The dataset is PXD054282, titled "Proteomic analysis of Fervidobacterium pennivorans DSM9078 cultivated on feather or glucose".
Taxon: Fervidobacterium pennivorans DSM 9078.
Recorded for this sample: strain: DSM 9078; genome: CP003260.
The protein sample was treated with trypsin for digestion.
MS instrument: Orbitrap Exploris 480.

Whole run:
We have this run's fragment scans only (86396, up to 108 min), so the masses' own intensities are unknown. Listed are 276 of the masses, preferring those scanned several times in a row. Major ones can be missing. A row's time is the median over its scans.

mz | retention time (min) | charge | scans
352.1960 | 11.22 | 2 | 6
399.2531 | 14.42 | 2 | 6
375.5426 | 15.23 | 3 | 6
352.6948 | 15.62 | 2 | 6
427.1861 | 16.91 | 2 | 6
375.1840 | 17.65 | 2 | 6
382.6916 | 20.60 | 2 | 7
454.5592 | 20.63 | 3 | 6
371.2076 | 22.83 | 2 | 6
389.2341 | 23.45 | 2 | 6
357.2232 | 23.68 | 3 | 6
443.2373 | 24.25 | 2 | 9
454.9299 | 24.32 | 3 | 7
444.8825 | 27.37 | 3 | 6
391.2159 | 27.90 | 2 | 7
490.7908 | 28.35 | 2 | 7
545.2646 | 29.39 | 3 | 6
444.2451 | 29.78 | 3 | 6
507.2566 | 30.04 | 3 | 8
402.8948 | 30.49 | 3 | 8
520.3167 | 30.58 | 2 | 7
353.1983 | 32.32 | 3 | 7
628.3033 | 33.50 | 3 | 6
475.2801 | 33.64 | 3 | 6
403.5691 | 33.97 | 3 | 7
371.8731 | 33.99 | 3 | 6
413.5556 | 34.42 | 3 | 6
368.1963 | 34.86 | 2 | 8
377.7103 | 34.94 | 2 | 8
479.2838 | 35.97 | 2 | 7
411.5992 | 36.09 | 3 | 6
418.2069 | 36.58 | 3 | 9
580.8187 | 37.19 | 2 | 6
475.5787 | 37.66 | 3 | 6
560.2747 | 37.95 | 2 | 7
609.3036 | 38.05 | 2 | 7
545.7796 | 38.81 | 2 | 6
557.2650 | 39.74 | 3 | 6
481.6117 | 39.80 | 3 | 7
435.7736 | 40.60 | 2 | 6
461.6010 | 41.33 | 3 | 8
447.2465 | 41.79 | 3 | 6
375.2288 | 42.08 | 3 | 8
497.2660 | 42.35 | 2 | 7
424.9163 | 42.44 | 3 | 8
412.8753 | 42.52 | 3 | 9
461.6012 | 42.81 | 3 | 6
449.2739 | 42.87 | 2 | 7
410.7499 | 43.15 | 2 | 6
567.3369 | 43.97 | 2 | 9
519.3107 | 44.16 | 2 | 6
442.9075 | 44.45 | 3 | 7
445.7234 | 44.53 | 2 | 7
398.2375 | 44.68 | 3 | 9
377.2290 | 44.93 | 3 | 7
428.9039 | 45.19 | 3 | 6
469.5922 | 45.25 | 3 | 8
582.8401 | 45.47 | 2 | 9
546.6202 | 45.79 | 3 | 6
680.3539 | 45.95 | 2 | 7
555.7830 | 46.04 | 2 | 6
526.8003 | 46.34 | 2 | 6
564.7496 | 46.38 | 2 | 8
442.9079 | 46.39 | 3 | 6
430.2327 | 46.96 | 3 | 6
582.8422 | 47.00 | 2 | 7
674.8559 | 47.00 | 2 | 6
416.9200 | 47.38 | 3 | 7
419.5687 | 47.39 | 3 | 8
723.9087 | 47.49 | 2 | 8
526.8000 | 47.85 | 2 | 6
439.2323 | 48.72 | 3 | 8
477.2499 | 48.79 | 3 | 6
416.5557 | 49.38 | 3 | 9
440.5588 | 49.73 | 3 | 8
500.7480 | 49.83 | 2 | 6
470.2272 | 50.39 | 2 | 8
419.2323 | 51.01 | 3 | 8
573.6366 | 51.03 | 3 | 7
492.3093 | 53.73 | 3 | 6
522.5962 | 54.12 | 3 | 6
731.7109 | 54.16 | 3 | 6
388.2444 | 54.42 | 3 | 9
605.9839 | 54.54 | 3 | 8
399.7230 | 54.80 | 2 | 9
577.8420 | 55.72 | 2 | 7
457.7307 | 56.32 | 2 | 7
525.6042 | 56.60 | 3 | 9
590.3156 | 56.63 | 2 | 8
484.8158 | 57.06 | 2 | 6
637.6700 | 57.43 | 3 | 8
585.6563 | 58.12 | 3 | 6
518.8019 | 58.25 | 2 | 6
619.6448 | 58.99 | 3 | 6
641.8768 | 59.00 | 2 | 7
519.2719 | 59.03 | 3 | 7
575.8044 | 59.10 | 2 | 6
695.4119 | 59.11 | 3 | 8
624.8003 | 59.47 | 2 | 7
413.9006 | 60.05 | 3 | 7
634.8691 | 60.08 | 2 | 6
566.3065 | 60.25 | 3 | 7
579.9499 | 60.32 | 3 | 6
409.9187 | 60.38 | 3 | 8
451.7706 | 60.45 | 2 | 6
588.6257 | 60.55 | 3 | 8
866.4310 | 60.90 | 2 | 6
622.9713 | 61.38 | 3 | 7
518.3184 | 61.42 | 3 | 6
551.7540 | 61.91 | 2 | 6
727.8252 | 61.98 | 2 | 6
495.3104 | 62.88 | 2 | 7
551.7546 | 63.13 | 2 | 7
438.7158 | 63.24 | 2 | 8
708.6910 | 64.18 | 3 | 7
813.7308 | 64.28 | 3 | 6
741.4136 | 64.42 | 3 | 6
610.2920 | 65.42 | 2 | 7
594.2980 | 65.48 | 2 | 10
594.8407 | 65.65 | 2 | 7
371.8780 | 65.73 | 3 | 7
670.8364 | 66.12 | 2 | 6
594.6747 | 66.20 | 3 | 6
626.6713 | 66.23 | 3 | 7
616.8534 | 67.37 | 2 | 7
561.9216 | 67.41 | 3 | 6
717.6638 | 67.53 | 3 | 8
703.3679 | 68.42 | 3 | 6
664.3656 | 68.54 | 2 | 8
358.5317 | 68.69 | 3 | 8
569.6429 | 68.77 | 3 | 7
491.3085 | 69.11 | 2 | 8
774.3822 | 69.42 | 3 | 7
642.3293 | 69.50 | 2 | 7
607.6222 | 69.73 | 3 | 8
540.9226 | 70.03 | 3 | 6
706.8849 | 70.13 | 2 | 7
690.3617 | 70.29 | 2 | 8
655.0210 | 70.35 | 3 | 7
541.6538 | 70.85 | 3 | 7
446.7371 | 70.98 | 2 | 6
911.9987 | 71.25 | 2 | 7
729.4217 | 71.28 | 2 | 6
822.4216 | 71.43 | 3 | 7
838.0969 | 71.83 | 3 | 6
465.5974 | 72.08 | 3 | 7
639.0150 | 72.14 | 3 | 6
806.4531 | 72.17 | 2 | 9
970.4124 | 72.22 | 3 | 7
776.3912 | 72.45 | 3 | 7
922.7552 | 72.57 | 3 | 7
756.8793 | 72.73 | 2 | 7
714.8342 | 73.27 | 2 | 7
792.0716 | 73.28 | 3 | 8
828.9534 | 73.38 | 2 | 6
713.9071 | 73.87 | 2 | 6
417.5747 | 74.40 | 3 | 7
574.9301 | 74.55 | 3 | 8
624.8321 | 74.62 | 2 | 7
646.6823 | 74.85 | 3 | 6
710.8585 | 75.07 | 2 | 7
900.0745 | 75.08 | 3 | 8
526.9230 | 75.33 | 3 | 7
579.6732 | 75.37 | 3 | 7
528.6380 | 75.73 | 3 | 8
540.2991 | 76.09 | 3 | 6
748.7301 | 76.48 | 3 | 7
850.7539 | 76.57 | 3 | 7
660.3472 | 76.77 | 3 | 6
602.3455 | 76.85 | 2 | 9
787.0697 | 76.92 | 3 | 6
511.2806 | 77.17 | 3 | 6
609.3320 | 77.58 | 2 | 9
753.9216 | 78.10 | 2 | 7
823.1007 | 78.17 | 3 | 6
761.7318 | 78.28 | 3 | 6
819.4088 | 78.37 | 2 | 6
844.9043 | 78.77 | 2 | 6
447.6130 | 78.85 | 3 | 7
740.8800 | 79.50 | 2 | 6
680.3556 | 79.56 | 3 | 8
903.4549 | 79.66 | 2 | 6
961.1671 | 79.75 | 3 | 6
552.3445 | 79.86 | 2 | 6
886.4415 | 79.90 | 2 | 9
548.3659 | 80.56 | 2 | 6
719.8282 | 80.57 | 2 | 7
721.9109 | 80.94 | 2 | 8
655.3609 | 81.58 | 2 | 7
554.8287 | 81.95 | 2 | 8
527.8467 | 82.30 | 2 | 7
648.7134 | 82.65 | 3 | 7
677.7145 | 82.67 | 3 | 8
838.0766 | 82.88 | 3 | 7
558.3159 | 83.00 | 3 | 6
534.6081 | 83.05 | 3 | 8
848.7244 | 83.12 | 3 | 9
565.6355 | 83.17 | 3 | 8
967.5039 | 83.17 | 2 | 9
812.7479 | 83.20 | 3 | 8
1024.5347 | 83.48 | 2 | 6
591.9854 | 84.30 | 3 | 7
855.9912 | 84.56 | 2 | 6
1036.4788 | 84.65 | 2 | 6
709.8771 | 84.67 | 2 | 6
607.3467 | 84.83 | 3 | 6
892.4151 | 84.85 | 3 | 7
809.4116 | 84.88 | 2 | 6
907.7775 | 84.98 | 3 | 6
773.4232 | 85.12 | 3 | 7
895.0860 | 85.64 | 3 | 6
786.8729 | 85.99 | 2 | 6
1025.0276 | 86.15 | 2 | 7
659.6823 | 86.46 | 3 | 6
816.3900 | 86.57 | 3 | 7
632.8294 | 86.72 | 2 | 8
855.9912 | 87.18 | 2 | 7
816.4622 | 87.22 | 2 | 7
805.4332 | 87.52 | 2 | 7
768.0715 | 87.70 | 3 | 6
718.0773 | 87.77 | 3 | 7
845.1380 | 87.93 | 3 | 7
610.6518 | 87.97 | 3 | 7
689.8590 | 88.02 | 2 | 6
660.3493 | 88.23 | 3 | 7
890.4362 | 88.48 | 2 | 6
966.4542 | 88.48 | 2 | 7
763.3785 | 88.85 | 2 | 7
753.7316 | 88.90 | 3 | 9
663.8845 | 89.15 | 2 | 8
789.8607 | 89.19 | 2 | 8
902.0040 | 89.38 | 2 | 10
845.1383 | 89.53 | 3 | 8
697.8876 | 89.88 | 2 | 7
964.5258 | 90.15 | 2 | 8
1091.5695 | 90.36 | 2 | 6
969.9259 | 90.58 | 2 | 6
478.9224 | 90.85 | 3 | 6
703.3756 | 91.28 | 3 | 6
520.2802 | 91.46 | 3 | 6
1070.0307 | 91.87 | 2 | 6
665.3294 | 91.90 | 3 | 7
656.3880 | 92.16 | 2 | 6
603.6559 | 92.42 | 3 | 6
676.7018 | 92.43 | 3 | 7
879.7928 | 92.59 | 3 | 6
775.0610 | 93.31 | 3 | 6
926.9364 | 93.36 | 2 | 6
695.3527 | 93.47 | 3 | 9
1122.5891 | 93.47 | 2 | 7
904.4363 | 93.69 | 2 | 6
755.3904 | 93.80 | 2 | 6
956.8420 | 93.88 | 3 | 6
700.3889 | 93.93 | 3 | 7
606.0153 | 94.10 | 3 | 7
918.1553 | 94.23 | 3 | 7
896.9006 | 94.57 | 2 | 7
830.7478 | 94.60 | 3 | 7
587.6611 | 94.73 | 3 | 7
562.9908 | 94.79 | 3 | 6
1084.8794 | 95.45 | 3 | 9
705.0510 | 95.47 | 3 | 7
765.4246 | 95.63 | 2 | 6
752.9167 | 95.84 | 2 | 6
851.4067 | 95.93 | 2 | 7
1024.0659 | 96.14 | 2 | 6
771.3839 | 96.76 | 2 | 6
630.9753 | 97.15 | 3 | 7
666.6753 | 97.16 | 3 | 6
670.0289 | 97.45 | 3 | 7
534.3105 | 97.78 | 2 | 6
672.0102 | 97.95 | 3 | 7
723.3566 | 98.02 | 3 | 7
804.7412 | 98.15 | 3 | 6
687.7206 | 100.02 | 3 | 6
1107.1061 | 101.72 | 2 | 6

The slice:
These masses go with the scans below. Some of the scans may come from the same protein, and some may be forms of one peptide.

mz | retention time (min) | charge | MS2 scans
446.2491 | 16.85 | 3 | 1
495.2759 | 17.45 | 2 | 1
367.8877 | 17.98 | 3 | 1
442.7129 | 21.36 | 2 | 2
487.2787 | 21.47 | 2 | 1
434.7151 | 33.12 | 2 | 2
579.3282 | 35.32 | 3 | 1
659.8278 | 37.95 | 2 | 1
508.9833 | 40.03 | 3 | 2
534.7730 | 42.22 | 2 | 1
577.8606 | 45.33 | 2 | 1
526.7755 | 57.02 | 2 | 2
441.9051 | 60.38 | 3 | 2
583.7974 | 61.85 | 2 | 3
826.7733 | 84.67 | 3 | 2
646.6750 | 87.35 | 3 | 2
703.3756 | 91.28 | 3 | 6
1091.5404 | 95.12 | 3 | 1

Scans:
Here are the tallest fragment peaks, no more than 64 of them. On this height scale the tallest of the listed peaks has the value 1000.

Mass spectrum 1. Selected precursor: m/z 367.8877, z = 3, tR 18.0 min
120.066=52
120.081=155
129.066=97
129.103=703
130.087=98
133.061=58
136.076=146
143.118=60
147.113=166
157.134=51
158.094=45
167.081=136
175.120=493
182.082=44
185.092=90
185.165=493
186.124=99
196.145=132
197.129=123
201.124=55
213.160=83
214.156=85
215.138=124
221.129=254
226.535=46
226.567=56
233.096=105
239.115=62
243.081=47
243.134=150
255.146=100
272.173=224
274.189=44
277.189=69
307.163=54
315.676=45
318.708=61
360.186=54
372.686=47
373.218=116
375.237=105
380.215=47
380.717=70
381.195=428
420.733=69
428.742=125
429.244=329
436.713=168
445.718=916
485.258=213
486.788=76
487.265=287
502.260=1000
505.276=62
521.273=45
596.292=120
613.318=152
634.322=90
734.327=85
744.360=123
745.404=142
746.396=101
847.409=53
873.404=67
Best hit: KVKELMTPR (0.60)
Fragment annotation: {"y1": 175.120, "y2": 272.173, "y3": 373.218, "y6": 746.396, "y1-NH3": 158.094, "y2-NH3": 255.146, "y7-H2O²⁺": 428.742}

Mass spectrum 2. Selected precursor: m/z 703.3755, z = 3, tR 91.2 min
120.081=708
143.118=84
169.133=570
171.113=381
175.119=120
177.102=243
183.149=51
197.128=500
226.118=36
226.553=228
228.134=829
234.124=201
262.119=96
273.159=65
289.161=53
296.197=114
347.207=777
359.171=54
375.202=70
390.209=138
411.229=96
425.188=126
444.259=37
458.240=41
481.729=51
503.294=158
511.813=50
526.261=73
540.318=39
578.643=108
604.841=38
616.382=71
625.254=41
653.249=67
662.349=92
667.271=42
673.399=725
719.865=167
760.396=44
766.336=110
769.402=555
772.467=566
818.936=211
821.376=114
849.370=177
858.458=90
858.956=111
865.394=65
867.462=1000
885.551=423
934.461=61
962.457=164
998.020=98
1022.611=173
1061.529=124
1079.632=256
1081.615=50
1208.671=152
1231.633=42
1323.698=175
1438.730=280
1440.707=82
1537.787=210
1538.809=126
Best hit: IGGFPVVDDEGHLVGLLTNR (0.99)
Fragment annotation: {"y1": 175.119, "y2": 289.161, "y3": 390.209, "y4": 503.294, "y5": 616.382, "y6": 673.399, "y7": 772.467, "y8": 885.551, "y9": 1022.611, "y9²⁺": 511.813, "y10": 1079.632, "y10²⁺": 540.318, "y11": 1208.671, "y11²⁺": 604.841, "y12": 1323.698, "y12²⁺": 662.349, "y13": 1438.730, "y13²⁺": 719.865, "y14": 1537.787, "y14²⁺": 769.402, "y15²⁺": 818.936, "y16²⁺": 867.462, "y19²⁺": 998.020, "b2": 171.113, "b3": 228.134, "b4": 375.202, "y14-H2O²⁺": 760.396, "y16-H2O²⁺": 858.458, "y16-NH3²⁺": 858.956, "a2": 143.118, "a4": 347.207, "int PV-CO": 169.133, "int PV": 197.128, "int GGF": 262.119, "int PVV": 296.197, "int GGFP": 359.171, "imm. F": 120.081}

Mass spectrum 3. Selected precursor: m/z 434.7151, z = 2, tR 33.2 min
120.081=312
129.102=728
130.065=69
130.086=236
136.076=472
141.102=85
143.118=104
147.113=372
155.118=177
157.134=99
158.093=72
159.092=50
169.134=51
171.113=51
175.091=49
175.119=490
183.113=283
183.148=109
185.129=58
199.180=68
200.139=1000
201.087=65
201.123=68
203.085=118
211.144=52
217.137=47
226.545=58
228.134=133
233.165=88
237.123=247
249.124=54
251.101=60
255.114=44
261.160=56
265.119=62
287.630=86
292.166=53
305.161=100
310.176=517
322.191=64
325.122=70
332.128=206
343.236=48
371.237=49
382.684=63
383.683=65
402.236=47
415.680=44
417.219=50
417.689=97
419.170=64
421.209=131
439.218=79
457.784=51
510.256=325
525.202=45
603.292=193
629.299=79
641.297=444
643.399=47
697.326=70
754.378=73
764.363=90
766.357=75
Best hit: NLMAEYK (0.99)
Fragment annotation: {"y1": 147.113, "y2": 310.176, "y3": 439.218, "y4": 510.256, "y5": 641.297, "y6": 754.378, "b2": 228.134, "y1-H2O": 129.102, "y1-NH3": 130.086, "y2-H2O": 292.166, "y3-H2O": 421.209, "a2": 200.139, "int MA-CO": 175.091, "int AE": 201.087, "int MA": 203.085, "int MAE": 332.128, "imm. Y": 136.076}

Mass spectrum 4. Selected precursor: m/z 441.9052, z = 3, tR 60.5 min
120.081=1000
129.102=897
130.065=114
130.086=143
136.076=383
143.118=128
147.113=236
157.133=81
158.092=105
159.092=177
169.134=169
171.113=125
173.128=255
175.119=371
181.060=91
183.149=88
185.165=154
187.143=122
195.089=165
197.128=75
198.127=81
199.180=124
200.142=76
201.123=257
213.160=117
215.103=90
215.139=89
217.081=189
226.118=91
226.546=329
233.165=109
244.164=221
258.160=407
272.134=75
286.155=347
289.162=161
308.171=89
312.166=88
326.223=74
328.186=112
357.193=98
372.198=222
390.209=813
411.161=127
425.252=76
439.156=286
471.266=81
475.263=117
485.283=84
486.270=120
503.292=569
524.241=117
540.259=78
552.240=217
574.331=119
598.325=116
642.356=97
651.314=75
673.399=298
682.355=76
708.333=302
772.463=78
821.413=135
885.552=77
Relative to scan 2, the neutral mass is about 784.41 Da lighter. The peaks in common include scan 2's y1, y2, y3, y4, y6, y7 and y8.
Best hit: DEGHLVGLLTNR (0.99)
Fragment annotation: {"y1": 175.119, "y2": 289.162, "y3": 390.209, "y4": 503.292, "y6": 673.399, "y7": 772.463, "y8": 885.552, "b4": 439.156, "b5": 552.240, "b6": 651.314, "b7": 708.333, "b8": 821.413, "y1-NH3": 158.092, "y2-NH3": 272.134, "y3-H2O": 372.198, "y4-H2O": 485.283, "y4-NH3": 486.270, "a2": 217.081, "a4": 411.161, "int GHL": 308.171}

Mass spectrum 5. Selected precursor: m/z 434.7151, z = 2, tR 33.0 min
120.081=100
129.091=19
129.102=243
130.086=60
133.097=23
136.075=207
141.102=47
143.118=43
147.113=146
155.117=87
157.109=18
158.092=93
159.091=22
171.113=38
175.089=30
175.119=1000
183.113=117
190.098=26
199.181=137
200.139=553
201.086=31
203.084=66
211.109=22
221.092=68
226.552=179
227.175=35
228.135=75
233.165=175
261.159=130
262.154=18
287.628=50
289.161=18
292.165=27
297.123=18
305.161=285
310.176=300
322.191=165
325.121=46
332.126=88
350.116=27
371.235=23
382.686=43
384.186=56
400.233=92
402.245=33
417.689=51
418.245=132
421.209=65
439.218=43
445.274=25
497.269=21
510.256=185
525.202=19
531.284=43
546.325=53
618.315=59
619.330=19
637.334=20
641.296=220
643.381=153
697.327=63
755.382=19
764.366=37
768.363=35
The same precursor as scan 3 and at about the same time. Shared peaks include that scan's b2, y1, y2, y3, y4 and y5.
Best hit: NLMAEYK (0.99)
Fragment annotation: {"y1": 147.113, "y2": 310.176, "y3": 439.218, "y4": 510.256, "y5": 641.296, "b2": 228.135, "y1-H2O": 129.102, "y1-NH3": 130.086, "y2-H2O": 292.165, "y3-H2O": 421.209, "b2-NH3": 211.109, "a2": 200.139, "int MAE": 332.126, "imm. Y": 136.075}

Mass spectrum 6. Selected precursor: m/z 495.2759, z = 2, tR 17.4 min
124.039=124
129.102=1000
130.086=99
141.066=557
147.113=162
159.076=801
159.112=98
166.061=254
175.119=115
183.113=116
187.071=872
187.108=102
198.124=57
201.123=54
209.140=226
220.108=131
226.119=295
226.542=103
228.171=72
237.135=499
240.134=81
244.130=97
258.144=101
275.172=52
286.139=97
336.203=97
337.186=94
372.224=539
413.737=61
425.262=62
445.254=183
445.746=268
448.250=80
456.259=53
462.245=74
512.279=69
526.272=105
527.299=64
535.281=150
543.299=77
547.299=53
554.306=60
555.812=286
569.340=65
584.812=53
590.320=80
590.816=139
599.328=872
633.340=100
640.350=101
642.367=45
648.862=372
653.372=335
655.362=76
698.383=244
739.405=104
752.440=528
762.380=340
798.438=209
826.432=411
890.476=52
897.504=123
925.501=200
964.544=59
Best hit: VKELM[+15.9949]TPR (0.90)
Fragment annotation: {"y1": 175.119, "y5": 633.340, "y6": 762.380, "y7": 890.476, "y7²⁺": 445.746, "b2": 228.171, "y4-CH4SO": 456.259, "y5-CH4SO": 569.340, "y6-CH4SO": 698.383, "b5-H2O": 599.328}
Likely co-fragmented peptide: VHVVEHLR (2+, m/z 494.79): b2 237.135, b3 336.203, y3 425.262, y4 554.306, y5 653.372, y6 752.440

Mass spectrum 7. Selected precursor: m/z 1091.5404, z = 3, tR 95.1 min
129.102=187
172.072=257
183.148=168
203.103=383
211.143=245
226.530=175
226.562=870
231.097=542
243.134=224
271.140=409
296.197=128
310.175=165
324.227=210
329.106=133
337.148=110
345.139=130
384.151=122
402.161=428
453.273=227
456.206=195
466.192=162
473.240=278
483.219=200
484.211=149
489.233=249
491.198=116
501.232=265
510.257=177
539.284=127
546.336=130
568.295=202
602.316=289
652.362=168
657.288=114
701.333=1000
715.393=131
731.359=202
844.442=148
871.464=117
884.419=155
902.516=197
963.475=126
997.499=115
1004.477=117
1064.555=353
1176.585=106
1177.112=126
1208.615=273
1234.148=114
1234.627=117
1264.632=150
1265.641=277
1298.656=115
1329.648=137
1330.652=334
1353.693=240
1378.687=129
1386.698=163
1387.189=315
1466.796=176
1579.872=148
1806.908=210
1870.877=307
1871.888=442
Best hit: TENGVIENPVVIHPEDTVFNALNLM[+15.9949]AEYK (0.99)
Fragment annotation: {"y2": 310.175, "y4": 510.257, "y5": 657.288, "y7": 884.419, "y8": 997.499, "y11": 1329.648, "y16": 1870.877, "y17²⁺": 1004.477, "y21²⁺": 1208.615, "y22²⁺": 1265.641, "y24²⁺": 1386.698, "b2": 231.097, "b3": 345.139, "b4": 402.161, "b5": 501.232, "y1-H2O": 129.102, "b4-H2O": 384.151, "b5-H2O": 483.219, "b18-H2O²⁺": 963.475, "a2": 203.103, "int NGV": 271.140, "int PVV": 296.197, "int PVVIH": 546.336, "y24²⁺ iso1": 1387.189, "y16 iso1": 1871.888}

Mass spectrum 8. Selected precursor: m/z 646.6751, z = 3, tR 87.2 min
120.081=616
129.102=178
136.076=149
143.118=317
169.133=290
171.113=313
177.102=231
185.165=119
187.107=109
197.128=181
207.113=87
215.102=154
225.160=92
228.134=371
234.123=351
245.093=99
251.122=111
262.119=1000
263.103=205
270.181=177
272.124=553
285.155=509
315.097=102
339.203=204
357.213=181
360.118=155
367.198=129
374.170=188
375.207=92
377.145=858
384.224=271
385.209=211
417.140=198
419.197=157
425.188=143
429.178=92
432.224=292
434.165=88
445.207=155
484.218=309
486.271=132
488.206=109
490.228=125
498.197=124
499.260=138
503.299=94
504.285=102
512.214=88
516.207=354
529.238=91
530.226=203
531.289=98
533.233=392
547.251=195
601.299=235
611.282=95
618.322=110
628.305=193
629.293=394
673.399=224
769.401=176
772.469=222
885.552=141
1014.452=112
Compared with scan 2, this peptide measures about 170.10 Da lighter. Recurring here: that scan's y4, y6, y7, y8 and y14²⁺.
Best hit: GFPVVDDEGHLVGLLTNR (0.80)
Fragment annotation: {"y4": 503.299, "y6": 673.399, "y7": 772.469, "y8": 885.552, "y14²⁺": 769.401, "y4-NH3": 486.271, "a2": 177.102, "imm. F": 120.081}

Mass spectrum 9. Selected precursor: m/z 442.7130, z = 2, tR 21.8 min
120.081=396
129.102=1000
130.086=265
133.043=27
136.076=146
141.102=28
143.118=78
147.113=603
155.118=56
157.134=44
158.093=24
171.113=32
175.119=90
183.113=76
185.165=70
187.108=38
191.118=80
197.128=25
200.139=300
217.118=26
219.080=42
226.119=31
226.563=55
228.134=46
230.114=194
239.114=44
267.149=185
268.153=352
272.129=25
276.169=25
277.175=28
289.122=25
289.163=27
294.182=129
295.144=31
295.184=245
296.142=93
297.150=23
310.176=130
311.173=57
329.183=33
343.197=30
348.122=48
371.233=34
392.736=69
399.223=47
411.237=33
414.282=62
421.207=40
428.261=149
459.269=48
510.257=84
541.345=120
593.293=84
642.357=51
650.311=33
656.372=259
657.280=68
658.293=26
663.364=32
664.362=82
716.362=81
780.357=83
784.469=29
Against scan 3, the neutral mass is about 16.00 Da heavier. Shared peaks include that scan's b2, y1, y2 and y4.
Best hit: NLM[+15.9949]AEYK (0.98)
Fragment annotation: {"y1": 147.113, "y2": 310.176, "y4": 510.257, "b2": 228.134, "y1-H2O": 129.102, "y1-NH3": 130.086, "y3-H2O": 421.207, "y5-CH4SO": 593.293, "b3-CH4SO": 311.173, "a2": 200.139, "int M[+15.9949]AE": 348.122, "imm. Y": 136.076}

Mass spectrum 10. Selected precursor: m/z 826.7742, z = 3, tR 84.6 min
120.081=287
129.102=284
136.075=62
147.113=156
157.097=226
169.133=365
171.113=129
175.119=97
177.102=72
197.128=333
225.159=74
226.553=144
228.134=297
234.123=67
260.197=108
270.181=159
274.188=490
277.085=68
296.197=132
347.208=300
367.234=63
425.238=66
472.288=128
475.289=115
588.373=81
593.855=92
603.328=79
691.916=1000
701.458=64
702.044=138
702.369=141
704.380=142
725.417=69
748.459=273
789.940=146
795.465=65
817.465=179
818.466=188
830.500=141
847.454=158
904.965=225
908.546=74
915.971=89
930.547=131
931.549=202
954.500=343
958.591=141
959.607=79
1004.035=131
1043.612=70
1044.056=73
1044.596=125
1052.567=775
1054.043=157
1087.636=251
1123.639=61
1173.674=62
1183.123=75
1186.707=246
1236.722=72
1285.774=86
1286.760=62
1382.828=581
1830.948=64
Relative to scan 2, the neutral mass is about 370.20 Da heavier. The peaks in common include that scan's b2, b3 and y1. Shifted by that mass, divided by the ion's charge: that scan's y10²⁺ to 725.417 (y13²⁺ here), y11²⁺ to 789.940 (y14²⁺ here), y12²⁺ to 847.454 (y15²⁺ here), y13²⁺ to 904.965 (y16²⁺ here), y14²⁺ to 954.500 (y17²⁺ here).
Best hit: IGGFPVVDDEGHLVGLLTNRDVR (0.99)
Fragment annotation: {"y1": 175.119, "y2": 274.188, "y13²⁺": 725.417, "y14²⁺": 789.940, "y15²⁺": 847.454, "y16²⁺": 904.965, "y17²⁺": 954.500, "y18²⁺": 1004.035, "y19²⁺": 1052.567, "y22²⁺": 1183.123, "b2": 171.113, "b3": 228.134, "y19-NH3²⁺": 1044.056, "int LVG": 270.181, "int PVV": 296.197, "imm. F": 120.081}
Likely co-fragmented peptide: SDEM[+15.9949]ELLLTMPISR (2+, m/z 825.91): y4 472.288, y5 603.328, y6 704.380, y7 817.465, y8 930.547

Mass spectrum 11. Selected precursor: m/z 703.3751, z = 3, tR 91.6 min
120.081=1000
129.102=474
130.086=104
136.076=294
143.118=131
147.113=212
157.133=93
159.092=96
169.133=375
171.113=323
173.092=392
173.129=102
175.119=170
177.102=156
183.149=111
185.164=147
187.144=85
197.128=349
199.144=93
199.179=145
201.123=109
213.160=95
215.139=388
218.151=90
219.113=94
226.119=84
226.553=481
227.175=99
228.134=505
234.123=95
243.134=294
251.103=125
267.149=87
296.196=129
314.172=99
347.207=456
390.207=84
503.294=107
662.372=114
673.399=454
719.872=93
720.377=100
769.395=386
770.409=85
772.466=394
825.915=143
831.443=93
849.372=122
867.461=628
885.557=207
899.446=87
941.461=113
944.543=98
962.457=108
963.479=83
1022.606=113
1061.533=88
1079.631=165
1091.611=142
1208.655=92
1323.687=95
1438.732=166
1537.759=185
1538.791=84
The same precursor as scan 2 and at about the same time. The peaks in common include scan 2's y8, y9, y10, y12, y13, y13²⁺, y14²⁺ and y16²⁺.
Best hit: IGGFPVVDDEGHLVGLLTNR (0.99)
Fragment annotation: {"y1": 175.119, "y3": 390.207, "y4": 503.294, "y6": 673.399, "y7": 772.466, "y8": 885.557, "y9": 1022.606, "y10": 1079.631, "y12": 1323.687, "y13": 1438.732, "y13²⁺": 719.872, "y14²⁺": 769.395, "y16²⁺": 867.461, "b2": 171.113, "b3": 228.134, "a2": 143.118, "int PV-CO": 169.133, "int LV-CO": 185.164, "int LT-CO": 187.144, "int PV": 197.128, "int VV": 199.144, "int LL-CO": 199.179, "int LV": 213.160, "int LT": 215.139, "int LL": 227.175, "int PVV": 296.196, "int VVD": 314.172, "imm. F": 120.081, "y13²⁺ iso1": 720.377}

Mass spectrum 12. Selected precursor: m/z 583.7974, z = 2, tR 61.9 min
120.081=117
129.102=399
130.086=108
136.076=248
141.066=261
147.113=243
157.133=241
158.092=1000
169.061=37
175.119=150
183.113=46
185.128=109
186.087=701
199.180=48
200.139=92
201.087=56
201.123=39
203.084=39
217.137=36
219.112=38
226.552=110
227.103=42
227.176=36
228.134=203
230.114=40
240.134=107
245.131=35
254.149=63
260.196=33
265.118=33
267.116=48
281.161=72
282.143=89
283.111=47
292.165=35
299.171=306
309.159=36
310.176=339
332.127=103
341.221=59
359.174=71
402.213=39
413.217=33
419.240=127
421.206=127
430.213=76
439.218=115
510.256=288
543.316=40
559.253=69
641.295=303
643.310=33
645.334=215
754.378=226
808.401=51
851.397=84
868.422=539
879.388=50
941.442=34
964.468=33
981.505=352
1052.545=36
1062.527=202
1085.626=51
Relative to scan 3, the neutral mass is about 298.16 Da heavier. Recurring here: that scan's y1, y2, y3, y4, y5 and y6.
Best hit: NALNLMAEYK (0.99)
Fragment annotation: {"y1": 147.113, "y2": 310.176, "y3": 439.218, "y4": 510.256, "y5": 641.295, "y6": 754.378, "y7": 868.422, "y8": 981.505, "y9": 1052.545, "b2": 186.087, "b3": 299.171, "b4": 413.217, "y1-H2O": 129.102, "y1-NH3": 130.086, "y2-H2O": 292.165, "y3-H2O": 421.206, "y7-NH3": 851.397, "b2-NH3": 169.061, "b3-H2O": 281.161, "b3-NH3": 282.143, "a2": 158.092, "int AL-CO": 157.133, "int AL": 185.128, "int LN-CO": 200.139, "int AE": 201.087, "int MA": 203.084, "int LM-CO": 217.137, "int LN": 228.134, "int LM": 245.131, "int MAE": 332.127, "int LNL": 341.221, "int NLM": 359.174, "int NLMA": 430.213, "imm. Y": 136.076}

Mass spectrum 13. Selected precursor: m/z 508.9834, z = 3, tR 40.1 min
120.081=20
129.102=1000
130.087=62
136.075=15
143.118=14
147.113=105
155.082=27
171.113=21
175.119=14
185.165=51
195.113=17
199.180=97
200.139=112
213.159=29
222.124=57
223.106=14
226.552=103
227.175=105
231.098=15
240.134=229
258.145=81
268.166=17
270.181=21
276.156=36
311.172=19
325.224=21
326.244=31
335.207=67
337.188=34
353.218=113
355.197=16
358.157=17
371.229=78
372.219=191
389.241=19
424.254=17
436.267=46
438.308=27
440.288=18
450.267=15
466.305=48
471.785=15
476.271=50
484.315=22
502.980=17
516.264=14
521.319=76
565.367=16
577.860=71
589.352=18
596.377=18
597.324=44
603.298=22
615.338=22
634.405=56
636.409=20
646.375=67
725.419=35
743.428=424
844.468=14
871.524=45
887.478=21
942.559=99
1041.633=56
Best hit: EKLIVAKPGISLEK (0.99)
Fragment annotation: {"y1": 147.113, "y2": 276.156, "y3": 389.241, "y4": 476.271, "y5": 589.352, "y6": 646.375, "y7": 743.428, "y7²⁺": 372.219, "y8": 871.524, "y8²⁺": 436.267, "y9": 942.559, "y9²⁺": 471.785, "y10": 1041.633, "y10²⁺": 521.319, "y11²⁺": 577.860, "y12²⁺": 634.405, "b2": 258.145, "b3": 371.229, "b4": 484.315, "b8²⁺": 440.288, "y1-H2O": 129.102, "y1-NH3": 130.087, "y7-H2O": 725.419, "b2-H2O": 240.134, "b3-H2O": 353.218, "b4-H2O": 466.305, "b5-H2O": 565.367, "b6-H2O": 636.409, "precursor-H2O³⁺": 502.980, "int VA-CO": 143.118, "int PG": 155.082, "int VA": 171.113, "int IV-CO": 185.165, "int LI-CO": 199.180, "int AK": 200.139, "int IV": 213.159, "int LI": 227.175, "int PGI": 268.166, "int LIV": 326.244, "int PGIS": 355.197, "int PGISLE": 597.324}

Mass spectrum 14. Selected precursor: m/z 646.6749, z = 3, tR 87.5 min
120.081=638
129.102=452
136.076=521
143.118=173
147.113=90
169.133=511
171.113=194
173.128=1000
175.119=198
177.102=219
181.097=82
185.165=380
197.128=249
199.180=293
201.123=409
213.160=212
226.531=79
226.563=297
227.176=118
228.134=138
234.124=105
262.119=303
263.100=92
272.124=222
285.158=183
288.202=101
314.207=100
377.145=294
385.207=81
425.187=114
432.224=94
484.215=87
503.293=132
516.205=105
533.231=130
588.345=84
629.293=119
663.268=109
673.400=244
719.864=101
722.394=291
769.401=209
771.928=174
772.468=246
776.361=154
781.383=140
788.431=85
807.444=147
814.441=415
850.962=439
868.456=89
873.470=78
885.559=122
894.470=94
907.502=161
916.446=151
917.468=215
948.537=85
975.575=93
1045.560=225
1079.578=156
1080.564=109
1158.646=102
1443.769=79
Relative to scan 11, this peptide measures about 170.10 Da lighter. The peaks in common include scan 11's y1, y4, y6, y7, y8, y13²⁺ and y14²⁺.
Best hit: GFPVVDDEGHLVGLLTNR (0.90)
Fragment annotation: {"y1": 175.119, "y4": 503.293, "y6": 673.400, "y7": 772.468, "y8": 885.559, "y13²⁺": 719.864, "y14²⁺": 769.401, "a2": 177.102, "imm. F": 120.081}

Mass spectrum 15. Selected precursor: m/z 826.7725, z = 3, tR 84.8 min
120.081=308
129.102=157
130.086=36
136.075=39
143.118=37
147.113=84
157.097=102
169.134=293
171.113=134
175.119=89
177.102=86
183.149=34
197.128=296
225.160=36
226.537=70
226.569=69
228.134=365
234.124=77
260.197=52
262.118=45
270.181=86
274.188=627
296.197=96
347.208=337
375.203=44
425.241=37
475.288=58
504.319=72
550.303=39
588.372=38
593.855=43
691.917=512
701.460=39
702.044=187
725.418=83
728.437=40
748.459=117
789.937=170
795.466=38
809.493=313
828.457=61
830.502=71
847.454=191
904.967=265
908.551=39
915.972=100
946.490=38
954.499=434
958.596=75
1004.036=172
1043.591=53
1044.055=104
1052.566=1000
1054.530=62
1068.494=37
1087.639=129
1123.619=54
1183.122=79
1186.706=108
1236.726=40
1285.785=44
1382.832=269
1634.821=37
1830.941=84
Same precursor as scan 10 and at about the same time. Shared peaks include that scan's y13²⁺, y14²⁺, y15²⁺, y16²⁺, y17²⁺, y18²⁺, y19²⁺ and y22²⁺.
Best hit: IGGFPVVDDEGHLVGLLTNRDVR (0.99)
Fragment annotation: {"y1": 175.119, "y2": 274.188, "y9": 1043.591, "y13²⁺": 725.418, "y14²⁺": 789.937, "y15²⁺": 847.454, "y16²⁺": 904.967, "y17²⁺": 954.499, "y18²⁺": 1004.036, "y19²⁺": 1052.566, "y22²⁺": 1183.122, "b2": 171.113, "b3": 228.134, "b4": 375.203, "y19-NH3²⁺": 1044.055, "b11-H2O": 1068.494, "a2": 143.118, "a4": 347.208, "int VG-CO": 129.102, "int VG": 157.097, "int PV-CO": 169.134, "int PV": 197.128, "int GGF": 262.118, "int LVG": 270.181, "int PVV": 296.197, "imm. F": 120.081}

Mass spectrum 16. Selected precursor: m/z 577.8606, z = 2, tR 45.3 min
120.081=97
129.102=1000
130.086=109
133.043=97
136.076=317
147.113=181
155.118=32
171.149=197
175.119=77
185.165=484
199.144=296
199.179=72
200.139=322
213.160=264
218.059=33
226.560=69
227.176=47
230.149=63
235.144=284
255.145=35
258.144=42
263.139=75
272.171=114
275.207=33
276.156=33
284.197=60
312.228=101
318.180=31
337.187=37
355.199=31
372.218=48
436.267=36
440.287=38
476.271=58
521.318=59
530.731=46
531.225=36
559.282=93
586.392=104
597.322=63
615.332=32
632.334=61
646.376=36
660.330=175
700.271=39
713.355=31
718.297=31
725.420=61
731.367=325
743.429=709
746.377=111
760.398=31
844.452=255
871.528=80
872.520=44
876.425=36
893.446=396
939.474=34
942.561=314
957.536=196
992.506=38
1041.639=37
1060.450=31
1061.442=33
Relative to scan 13, the neutral mass is about 370.22 Da lighter. Recurring here: scan 13's y6, y7, y7²⁺, y8, y8²⁺, y9, y10 and y10²⁺.
Best hit: IVAKPGISLEK (0.99)
Fragment annotation: {"y1": 147.113, "y2": 276.156, "y4": 476.271, "y6": 646.376, "y7": 743.429, "y7²⁺": 372.218, "y8": 871.528, "y8²⁺": 436.267, "y9": 942.561, "y10": 1041.639, "y10²⁺": 521.318, "b2": 213.160, "b3": 284.197, "b9²⁺": 440.287, "y1-H2O": 129.102, "y1-NH3": 130.086, "y2-H2O": 258.144, "y7-H2O": 725.420, "a2": 185.165, "int PGIS": 355.199, "int PGISLE": 597.322}

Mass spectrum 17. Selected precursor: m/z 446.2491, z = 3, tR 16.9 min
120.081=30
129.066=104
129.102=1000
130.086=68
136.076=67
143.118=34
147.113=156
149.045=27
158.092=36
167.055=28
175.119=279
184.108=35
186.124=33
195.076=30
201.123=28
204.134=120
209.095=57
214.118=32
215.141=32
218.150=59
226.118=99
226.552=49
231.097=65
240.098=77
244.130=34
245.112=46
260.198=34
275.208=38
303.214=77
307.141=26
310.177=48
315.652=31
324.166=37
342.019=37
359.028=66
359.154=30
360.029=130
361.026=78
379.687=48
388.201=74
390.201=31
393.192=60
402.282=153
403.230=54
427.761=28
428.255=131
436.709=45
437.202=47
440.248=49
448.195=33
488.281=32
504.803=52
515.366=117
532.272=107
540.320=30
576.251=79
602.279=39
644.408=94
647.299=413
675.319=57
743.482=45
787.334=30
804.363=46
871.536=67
Best hit: EQAHQVEIVKR (0.99)
Fragment annotation: {"y1": 175.119, "y2": 303.214, "y3": 402.282, "y4": 515.366, "y5": 644.408, "y6": 743.482, "y7": 871.536, "y8²⁺": 504.803, "y9²⁺": 540.320, "y1-NH3": 158.092, "y7-NH3²⁺": 427.761, "b2-H2O": 240.098, "b4-H2O": 448.195, "b5-H2O": 576.251, "b6-H2O": 675.319, "b7-H2O": 804.363, "precursor-H2O³⁺": 440.248}

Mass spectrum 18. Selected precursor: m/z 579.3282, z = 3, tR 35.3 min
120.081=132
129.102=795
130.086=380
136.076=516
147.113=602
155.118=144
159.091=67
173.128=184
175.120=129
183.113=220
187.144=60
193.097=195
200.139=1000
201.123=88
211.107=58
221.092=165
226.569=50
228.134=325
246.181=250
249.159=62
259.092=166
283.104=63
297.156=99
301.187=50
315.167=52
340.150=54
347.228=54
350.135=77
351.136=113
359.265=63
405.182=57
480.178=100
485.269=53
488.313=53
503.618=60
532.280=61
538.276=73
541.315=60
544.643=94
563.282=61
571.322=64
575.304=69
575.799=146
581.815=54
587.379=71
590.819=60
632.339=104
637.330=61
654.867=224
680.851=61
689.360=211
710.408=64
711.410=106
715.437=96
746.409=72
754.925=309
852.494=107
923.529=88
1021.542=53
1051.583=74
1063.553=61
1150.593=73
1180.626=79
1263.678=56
Best hit: NLSIKEQAHQVEIVK (0.99)
Fragment annotation: {"y1": 147.113, "y2": 246.181, "y3": 359.265, "y4": 488.313, "y5": 587.379, "y6": 715.437, "y7": 852.494, "y8": 923.529, "y9": 1051.583, "y10": 1180.626, "y10²⁺": 590.819, "y11²⁺": 654.867, "y12²⁺": 711.410, "y13²⁺": 754.925, "y13³⁺": 503.618, "y14³⁺": 541.315, "b2": 228.134, "b3": 315.167, "b9": 1021.542, "b10²⁺": 575.304, "b12²⁺": 689.360, "y1-H2O": 129.102, "y1-NH3": 130.086, "y10-H2O²⁺": 581.815, "y13-NH3²⁺": 746.409, "b2-NH3": 211.107, "b3-H2O": 297.156, "b12-NH3²⁺": 680.851, "a2": 200.139, "int LS-CO": 173.128, "int LS-H2O": 183.113, "int LS": 201.123}

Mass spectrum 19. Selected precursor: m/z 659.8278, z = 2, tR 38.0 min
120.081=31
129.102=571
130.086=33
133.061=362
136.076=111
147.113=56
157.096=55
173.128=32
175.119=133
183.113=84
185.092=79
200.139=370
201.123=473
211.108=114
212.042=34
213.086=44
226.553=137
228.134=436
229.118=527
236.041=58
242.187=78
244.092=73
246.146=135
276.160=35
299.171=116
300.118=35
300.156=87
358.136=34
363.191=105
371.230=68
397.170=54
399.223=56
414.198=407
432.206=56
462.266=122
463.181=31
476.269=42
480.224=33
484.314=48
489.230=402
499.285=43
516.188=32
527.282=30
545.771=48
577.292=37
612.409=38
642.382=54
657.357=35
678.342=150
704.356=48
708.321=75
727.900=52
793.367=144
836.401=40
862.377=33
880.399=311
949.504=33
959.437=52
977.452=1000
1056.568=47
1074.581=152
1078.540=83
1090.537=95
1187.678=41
Best hit: EVLPSDTDVSTR (0.99)
Fragment annotation: {"y1": 175.119, "y4": 462.266, "y5": 577.292, "y6": 678.342, "y7": 793.367, "y8": 880.399, "y9": 977.452, "y9²⁺": 489.230, "y10": 1090.537, "y10²⁺": 545.771, "b2": 229.118, "y9-H2O": 959.437, "y9-H2O²⁺": 480.224, "b2-H2O": 211.108, "a2": 201.123, "int PS-CO": 157.096, "int PS": 185.092, "int PSD": 300.118}

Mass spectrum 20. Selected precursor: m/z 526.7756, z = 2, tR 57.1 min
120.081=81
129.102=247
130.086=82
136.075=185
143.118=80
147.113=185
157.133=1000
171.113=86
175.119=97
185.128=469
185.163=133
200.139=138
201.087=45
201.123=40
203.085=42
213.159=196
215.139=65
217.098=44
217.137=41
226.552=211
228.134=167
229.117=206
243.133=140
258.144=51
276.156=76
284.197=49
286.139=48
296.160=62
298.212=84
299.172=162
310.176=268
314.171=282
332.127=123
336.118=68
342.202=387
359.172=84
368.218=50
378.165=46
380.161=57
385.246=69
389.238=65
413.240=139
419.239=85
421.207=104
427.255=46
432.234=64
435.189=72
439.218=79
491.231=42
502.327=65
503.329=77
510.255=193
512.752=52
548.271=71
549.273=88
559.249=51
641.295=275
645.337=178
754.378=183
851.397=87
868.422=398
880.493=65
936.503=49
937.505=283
Against scan 12, this peptide measures about 114.04 Da lighter. The peaks in common include that scan's y1, y2, y3, y4, y5, y6 and y7. Shifted by that mass: scan 12's b3 to 185.128 (b2 here), b4 to 299.172 (b3 here).
Best hit: ALNLMAEYK (0.99)
Fragment annotation: {"y1": 147.113, "y2": 310.176, "y3": 439.218, "y4": 510.255, "y5": 641.295, "y6": 754.378, "y7": 868.422, "b2": 185.128, "b3": 299.172, "y1-H2O": 129.102, "y1-NH3": 130.086, "y3-H2O": 421.207, "y7-NH3": 851.397, "a2": 157.133, "int LN-CO": 200.139, "int AE": 201.087, "int MA": 203.085, "int LN": 228.134, "int MAE": 332.127, "int NLM": 359.172, "imm. Y": 136.075}

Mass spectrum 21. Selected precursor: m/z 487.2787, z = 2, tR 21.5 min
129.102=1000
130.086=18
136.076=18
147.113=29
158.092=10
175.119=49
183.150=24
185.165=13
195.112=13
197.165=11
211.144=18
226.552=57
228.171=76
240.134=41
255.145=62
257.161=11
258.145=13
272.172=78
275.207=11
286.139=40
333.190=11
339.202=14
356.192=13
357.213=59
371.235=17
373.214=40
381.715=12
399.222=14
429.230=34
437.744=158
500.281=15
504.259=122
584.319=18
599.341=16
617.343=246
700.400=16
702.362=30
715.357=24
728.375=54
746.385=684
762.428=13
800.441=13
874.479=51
Compared with scan 6, this peptide measures about 15.99 Da lighter. Shared peaks include scan 6's b2 and y1. Shifted by that mass, divided by the ion's charge: that scan's y5 to 617.343, y6 to 746.385, y7 to 874.479, y7²⁺ to 437.744.
Best hit: VKELMTPR (0.99)
Fragment annotation: {"y1": 175.119, "y2": 272.172, "y4": 504.259, "y5": 617.343, "y6": 746.385, "y7": 874.479, "y7²⁺": 437.744, "b2": 228.171, "b3": 357.213, "y1-NH3": 158.092, "y2-NH3": 255.145, "y3-NH3": 356.192, "y6-H2O": 728.375, "y7-NH3²⁺": 429.230, "b2-NH3": 211.144, "b3-H2O": 339.202, "int KE-H2O": 240.134, "int KE": 258.145}

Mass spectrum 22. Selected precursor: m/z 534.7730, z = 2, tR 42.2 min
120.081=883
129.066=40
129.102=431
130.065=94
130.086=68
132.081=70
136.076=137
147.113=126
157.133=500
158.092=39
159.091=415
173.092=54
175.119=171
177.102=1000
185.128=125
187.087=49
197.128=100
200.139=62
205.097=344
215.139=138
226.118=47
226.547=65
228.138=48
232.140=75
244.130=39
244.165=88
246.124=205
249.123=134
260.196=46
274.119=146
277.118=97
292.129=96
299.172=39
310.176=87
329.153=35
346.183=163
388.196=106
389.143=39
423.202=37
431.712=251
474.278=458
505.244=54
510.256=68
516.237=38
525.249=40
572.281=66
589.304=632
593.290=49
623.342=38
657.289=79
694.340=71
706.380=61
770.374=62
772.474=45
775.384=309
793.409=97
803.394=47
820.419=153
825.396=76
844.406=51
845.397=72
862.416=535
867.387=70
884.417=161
Relative to scan 20, this peptide measures about 15.99 Da heavier. The peaks in common include that scan's b2, b3, y1, y2 and y4. Moved by the same mass: that scan's y5 to 657.289, y6 to 770.374, y7 to 884.417.
Best hit: ALNLM[+15.9949]AEYK (0.90)
Fragment annotation: {"y1": 147.113, "y2": 310.176, "y4": 510.256, "y5": 657.289, "y5²⁺": 329.153, "y6": 770.374, "y7": 884.417, "b2": 185.128, "b3": 299.172, "y1-H2O": 129.102, "y1-NH3": 130.086, "y5-CH4SO": 593.290, "y6-CH4SO": 706.380, "y7-CH4SO": 820.419, "y7-NH3": 867.387, "a2": 157.133, "imm. Y": 136.076}

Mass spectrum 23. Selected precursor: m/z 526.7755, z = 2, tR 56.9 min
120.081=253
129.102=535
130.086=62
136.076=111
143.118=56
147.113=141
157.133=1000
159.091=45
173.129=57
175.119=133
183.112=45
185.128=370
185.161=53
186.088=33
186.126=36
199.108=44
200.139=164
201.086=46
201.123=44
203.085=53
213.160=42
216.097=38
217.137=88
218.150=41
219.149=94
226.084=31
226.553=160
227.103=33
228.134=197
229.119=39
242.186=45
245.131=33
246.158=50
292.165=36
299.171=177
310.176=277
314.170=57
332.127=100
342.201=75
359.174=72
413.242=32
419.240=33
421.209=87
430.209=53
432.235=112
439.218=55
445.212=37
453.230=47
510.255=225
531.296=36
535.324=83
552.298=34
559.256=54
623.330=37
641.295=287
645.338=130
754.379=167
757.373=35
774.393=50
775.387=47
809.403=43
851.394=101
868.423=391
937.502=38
Same precursor as scan 20 and at about the same time. Shared peaks include that scan's b3, y1, y2, y3, y4, y5, y6 and y7.
Best hit: ALNLMAEYK (0.99)
Fragment annotation: {"y1": 147.113, "y2": 310.176, "y3": 439.218, "y4": 510.255, "y5": 641.295, "y6": 754.379, "y7": 868.423, "b2": 185.128, "b3": 299.171, "y1-H2O": 129.102, "y1-NH3": 130.086, "y2-H2O": 292.165, "y3-H2O": 421.209, "y7-NH3": 851.394, "a2": 157.133, "int LN-CO": 200.139, "int AE": 201.086, "int MA": 203.085, "int LM-CO": 217.137, "int LN": 228.134, "int LM": 245.131, "int MAE": 332.127, "int NLM": 359.174, "int NLMA": 430.209, "int LMAE": 445.212, "imm. Y": 136.076}

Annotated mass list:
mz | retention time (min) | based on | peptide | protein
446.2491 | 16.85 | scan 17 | EQAHQVEIVKR | guaB
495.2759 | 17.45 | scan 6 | VKELM[+15.9949]TPR | guaB
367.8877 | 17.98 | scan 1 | KVKELMTPR (uncertain) | guaB, if the peptide is right
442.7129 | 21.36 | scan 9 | NLM[+15.9949]AEYK | guaB
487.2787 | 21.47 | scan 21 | VKELMTPR | guaB
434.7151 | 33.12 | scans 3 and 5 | NLMAEYK | guaB
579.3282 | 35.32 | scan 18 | NLSIKEQAHQVEIVK | guaB
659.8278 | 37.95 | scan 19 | EVLPSDTDVSTR | guaB
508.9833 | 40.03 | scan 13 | EKLIVAKPGISLEK | guaB
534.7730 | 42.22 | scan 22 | ALNLM[+15.9949]AEYK | guaB
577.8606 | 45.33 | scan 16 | IVAKPGISLEK | guaB
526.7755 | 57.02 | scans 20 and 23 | ALNLMAEYK | guaB
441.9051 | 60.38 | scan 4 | DEGHLVGLLTNR | guaB
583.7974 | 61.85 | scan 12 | NALNLMAEYK | guaB
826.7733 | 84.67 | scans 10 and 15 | IGGFPVVDDEGHLVGLLTNRDVR | guaB
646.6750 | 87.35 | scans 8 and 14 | GFPVVDDEGHLVGLLTNR | guaB
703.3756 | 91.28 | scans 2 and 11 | IGGFPVVDDEGHLVGLLTNR | guaB
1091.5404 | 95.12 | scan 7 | TENGVIENPVVIHPEDTVFNALNLM[+15.9949]AEYK | guaB

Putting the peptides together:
- Scans 2, 3, 4, 5, 6, 7, 9, 10, 11, 12, 13, 14, 15, 16, 17, 18, 19, 20, 21, 22 and 23: 14 peptides of Inosine-5'-monophosphate dehydrogenase (guaB, H9UAF1). These scans cover residues 40-51, 91-158 and 167-188 of its 504 residues. Scans 1 and 8 may belong here too.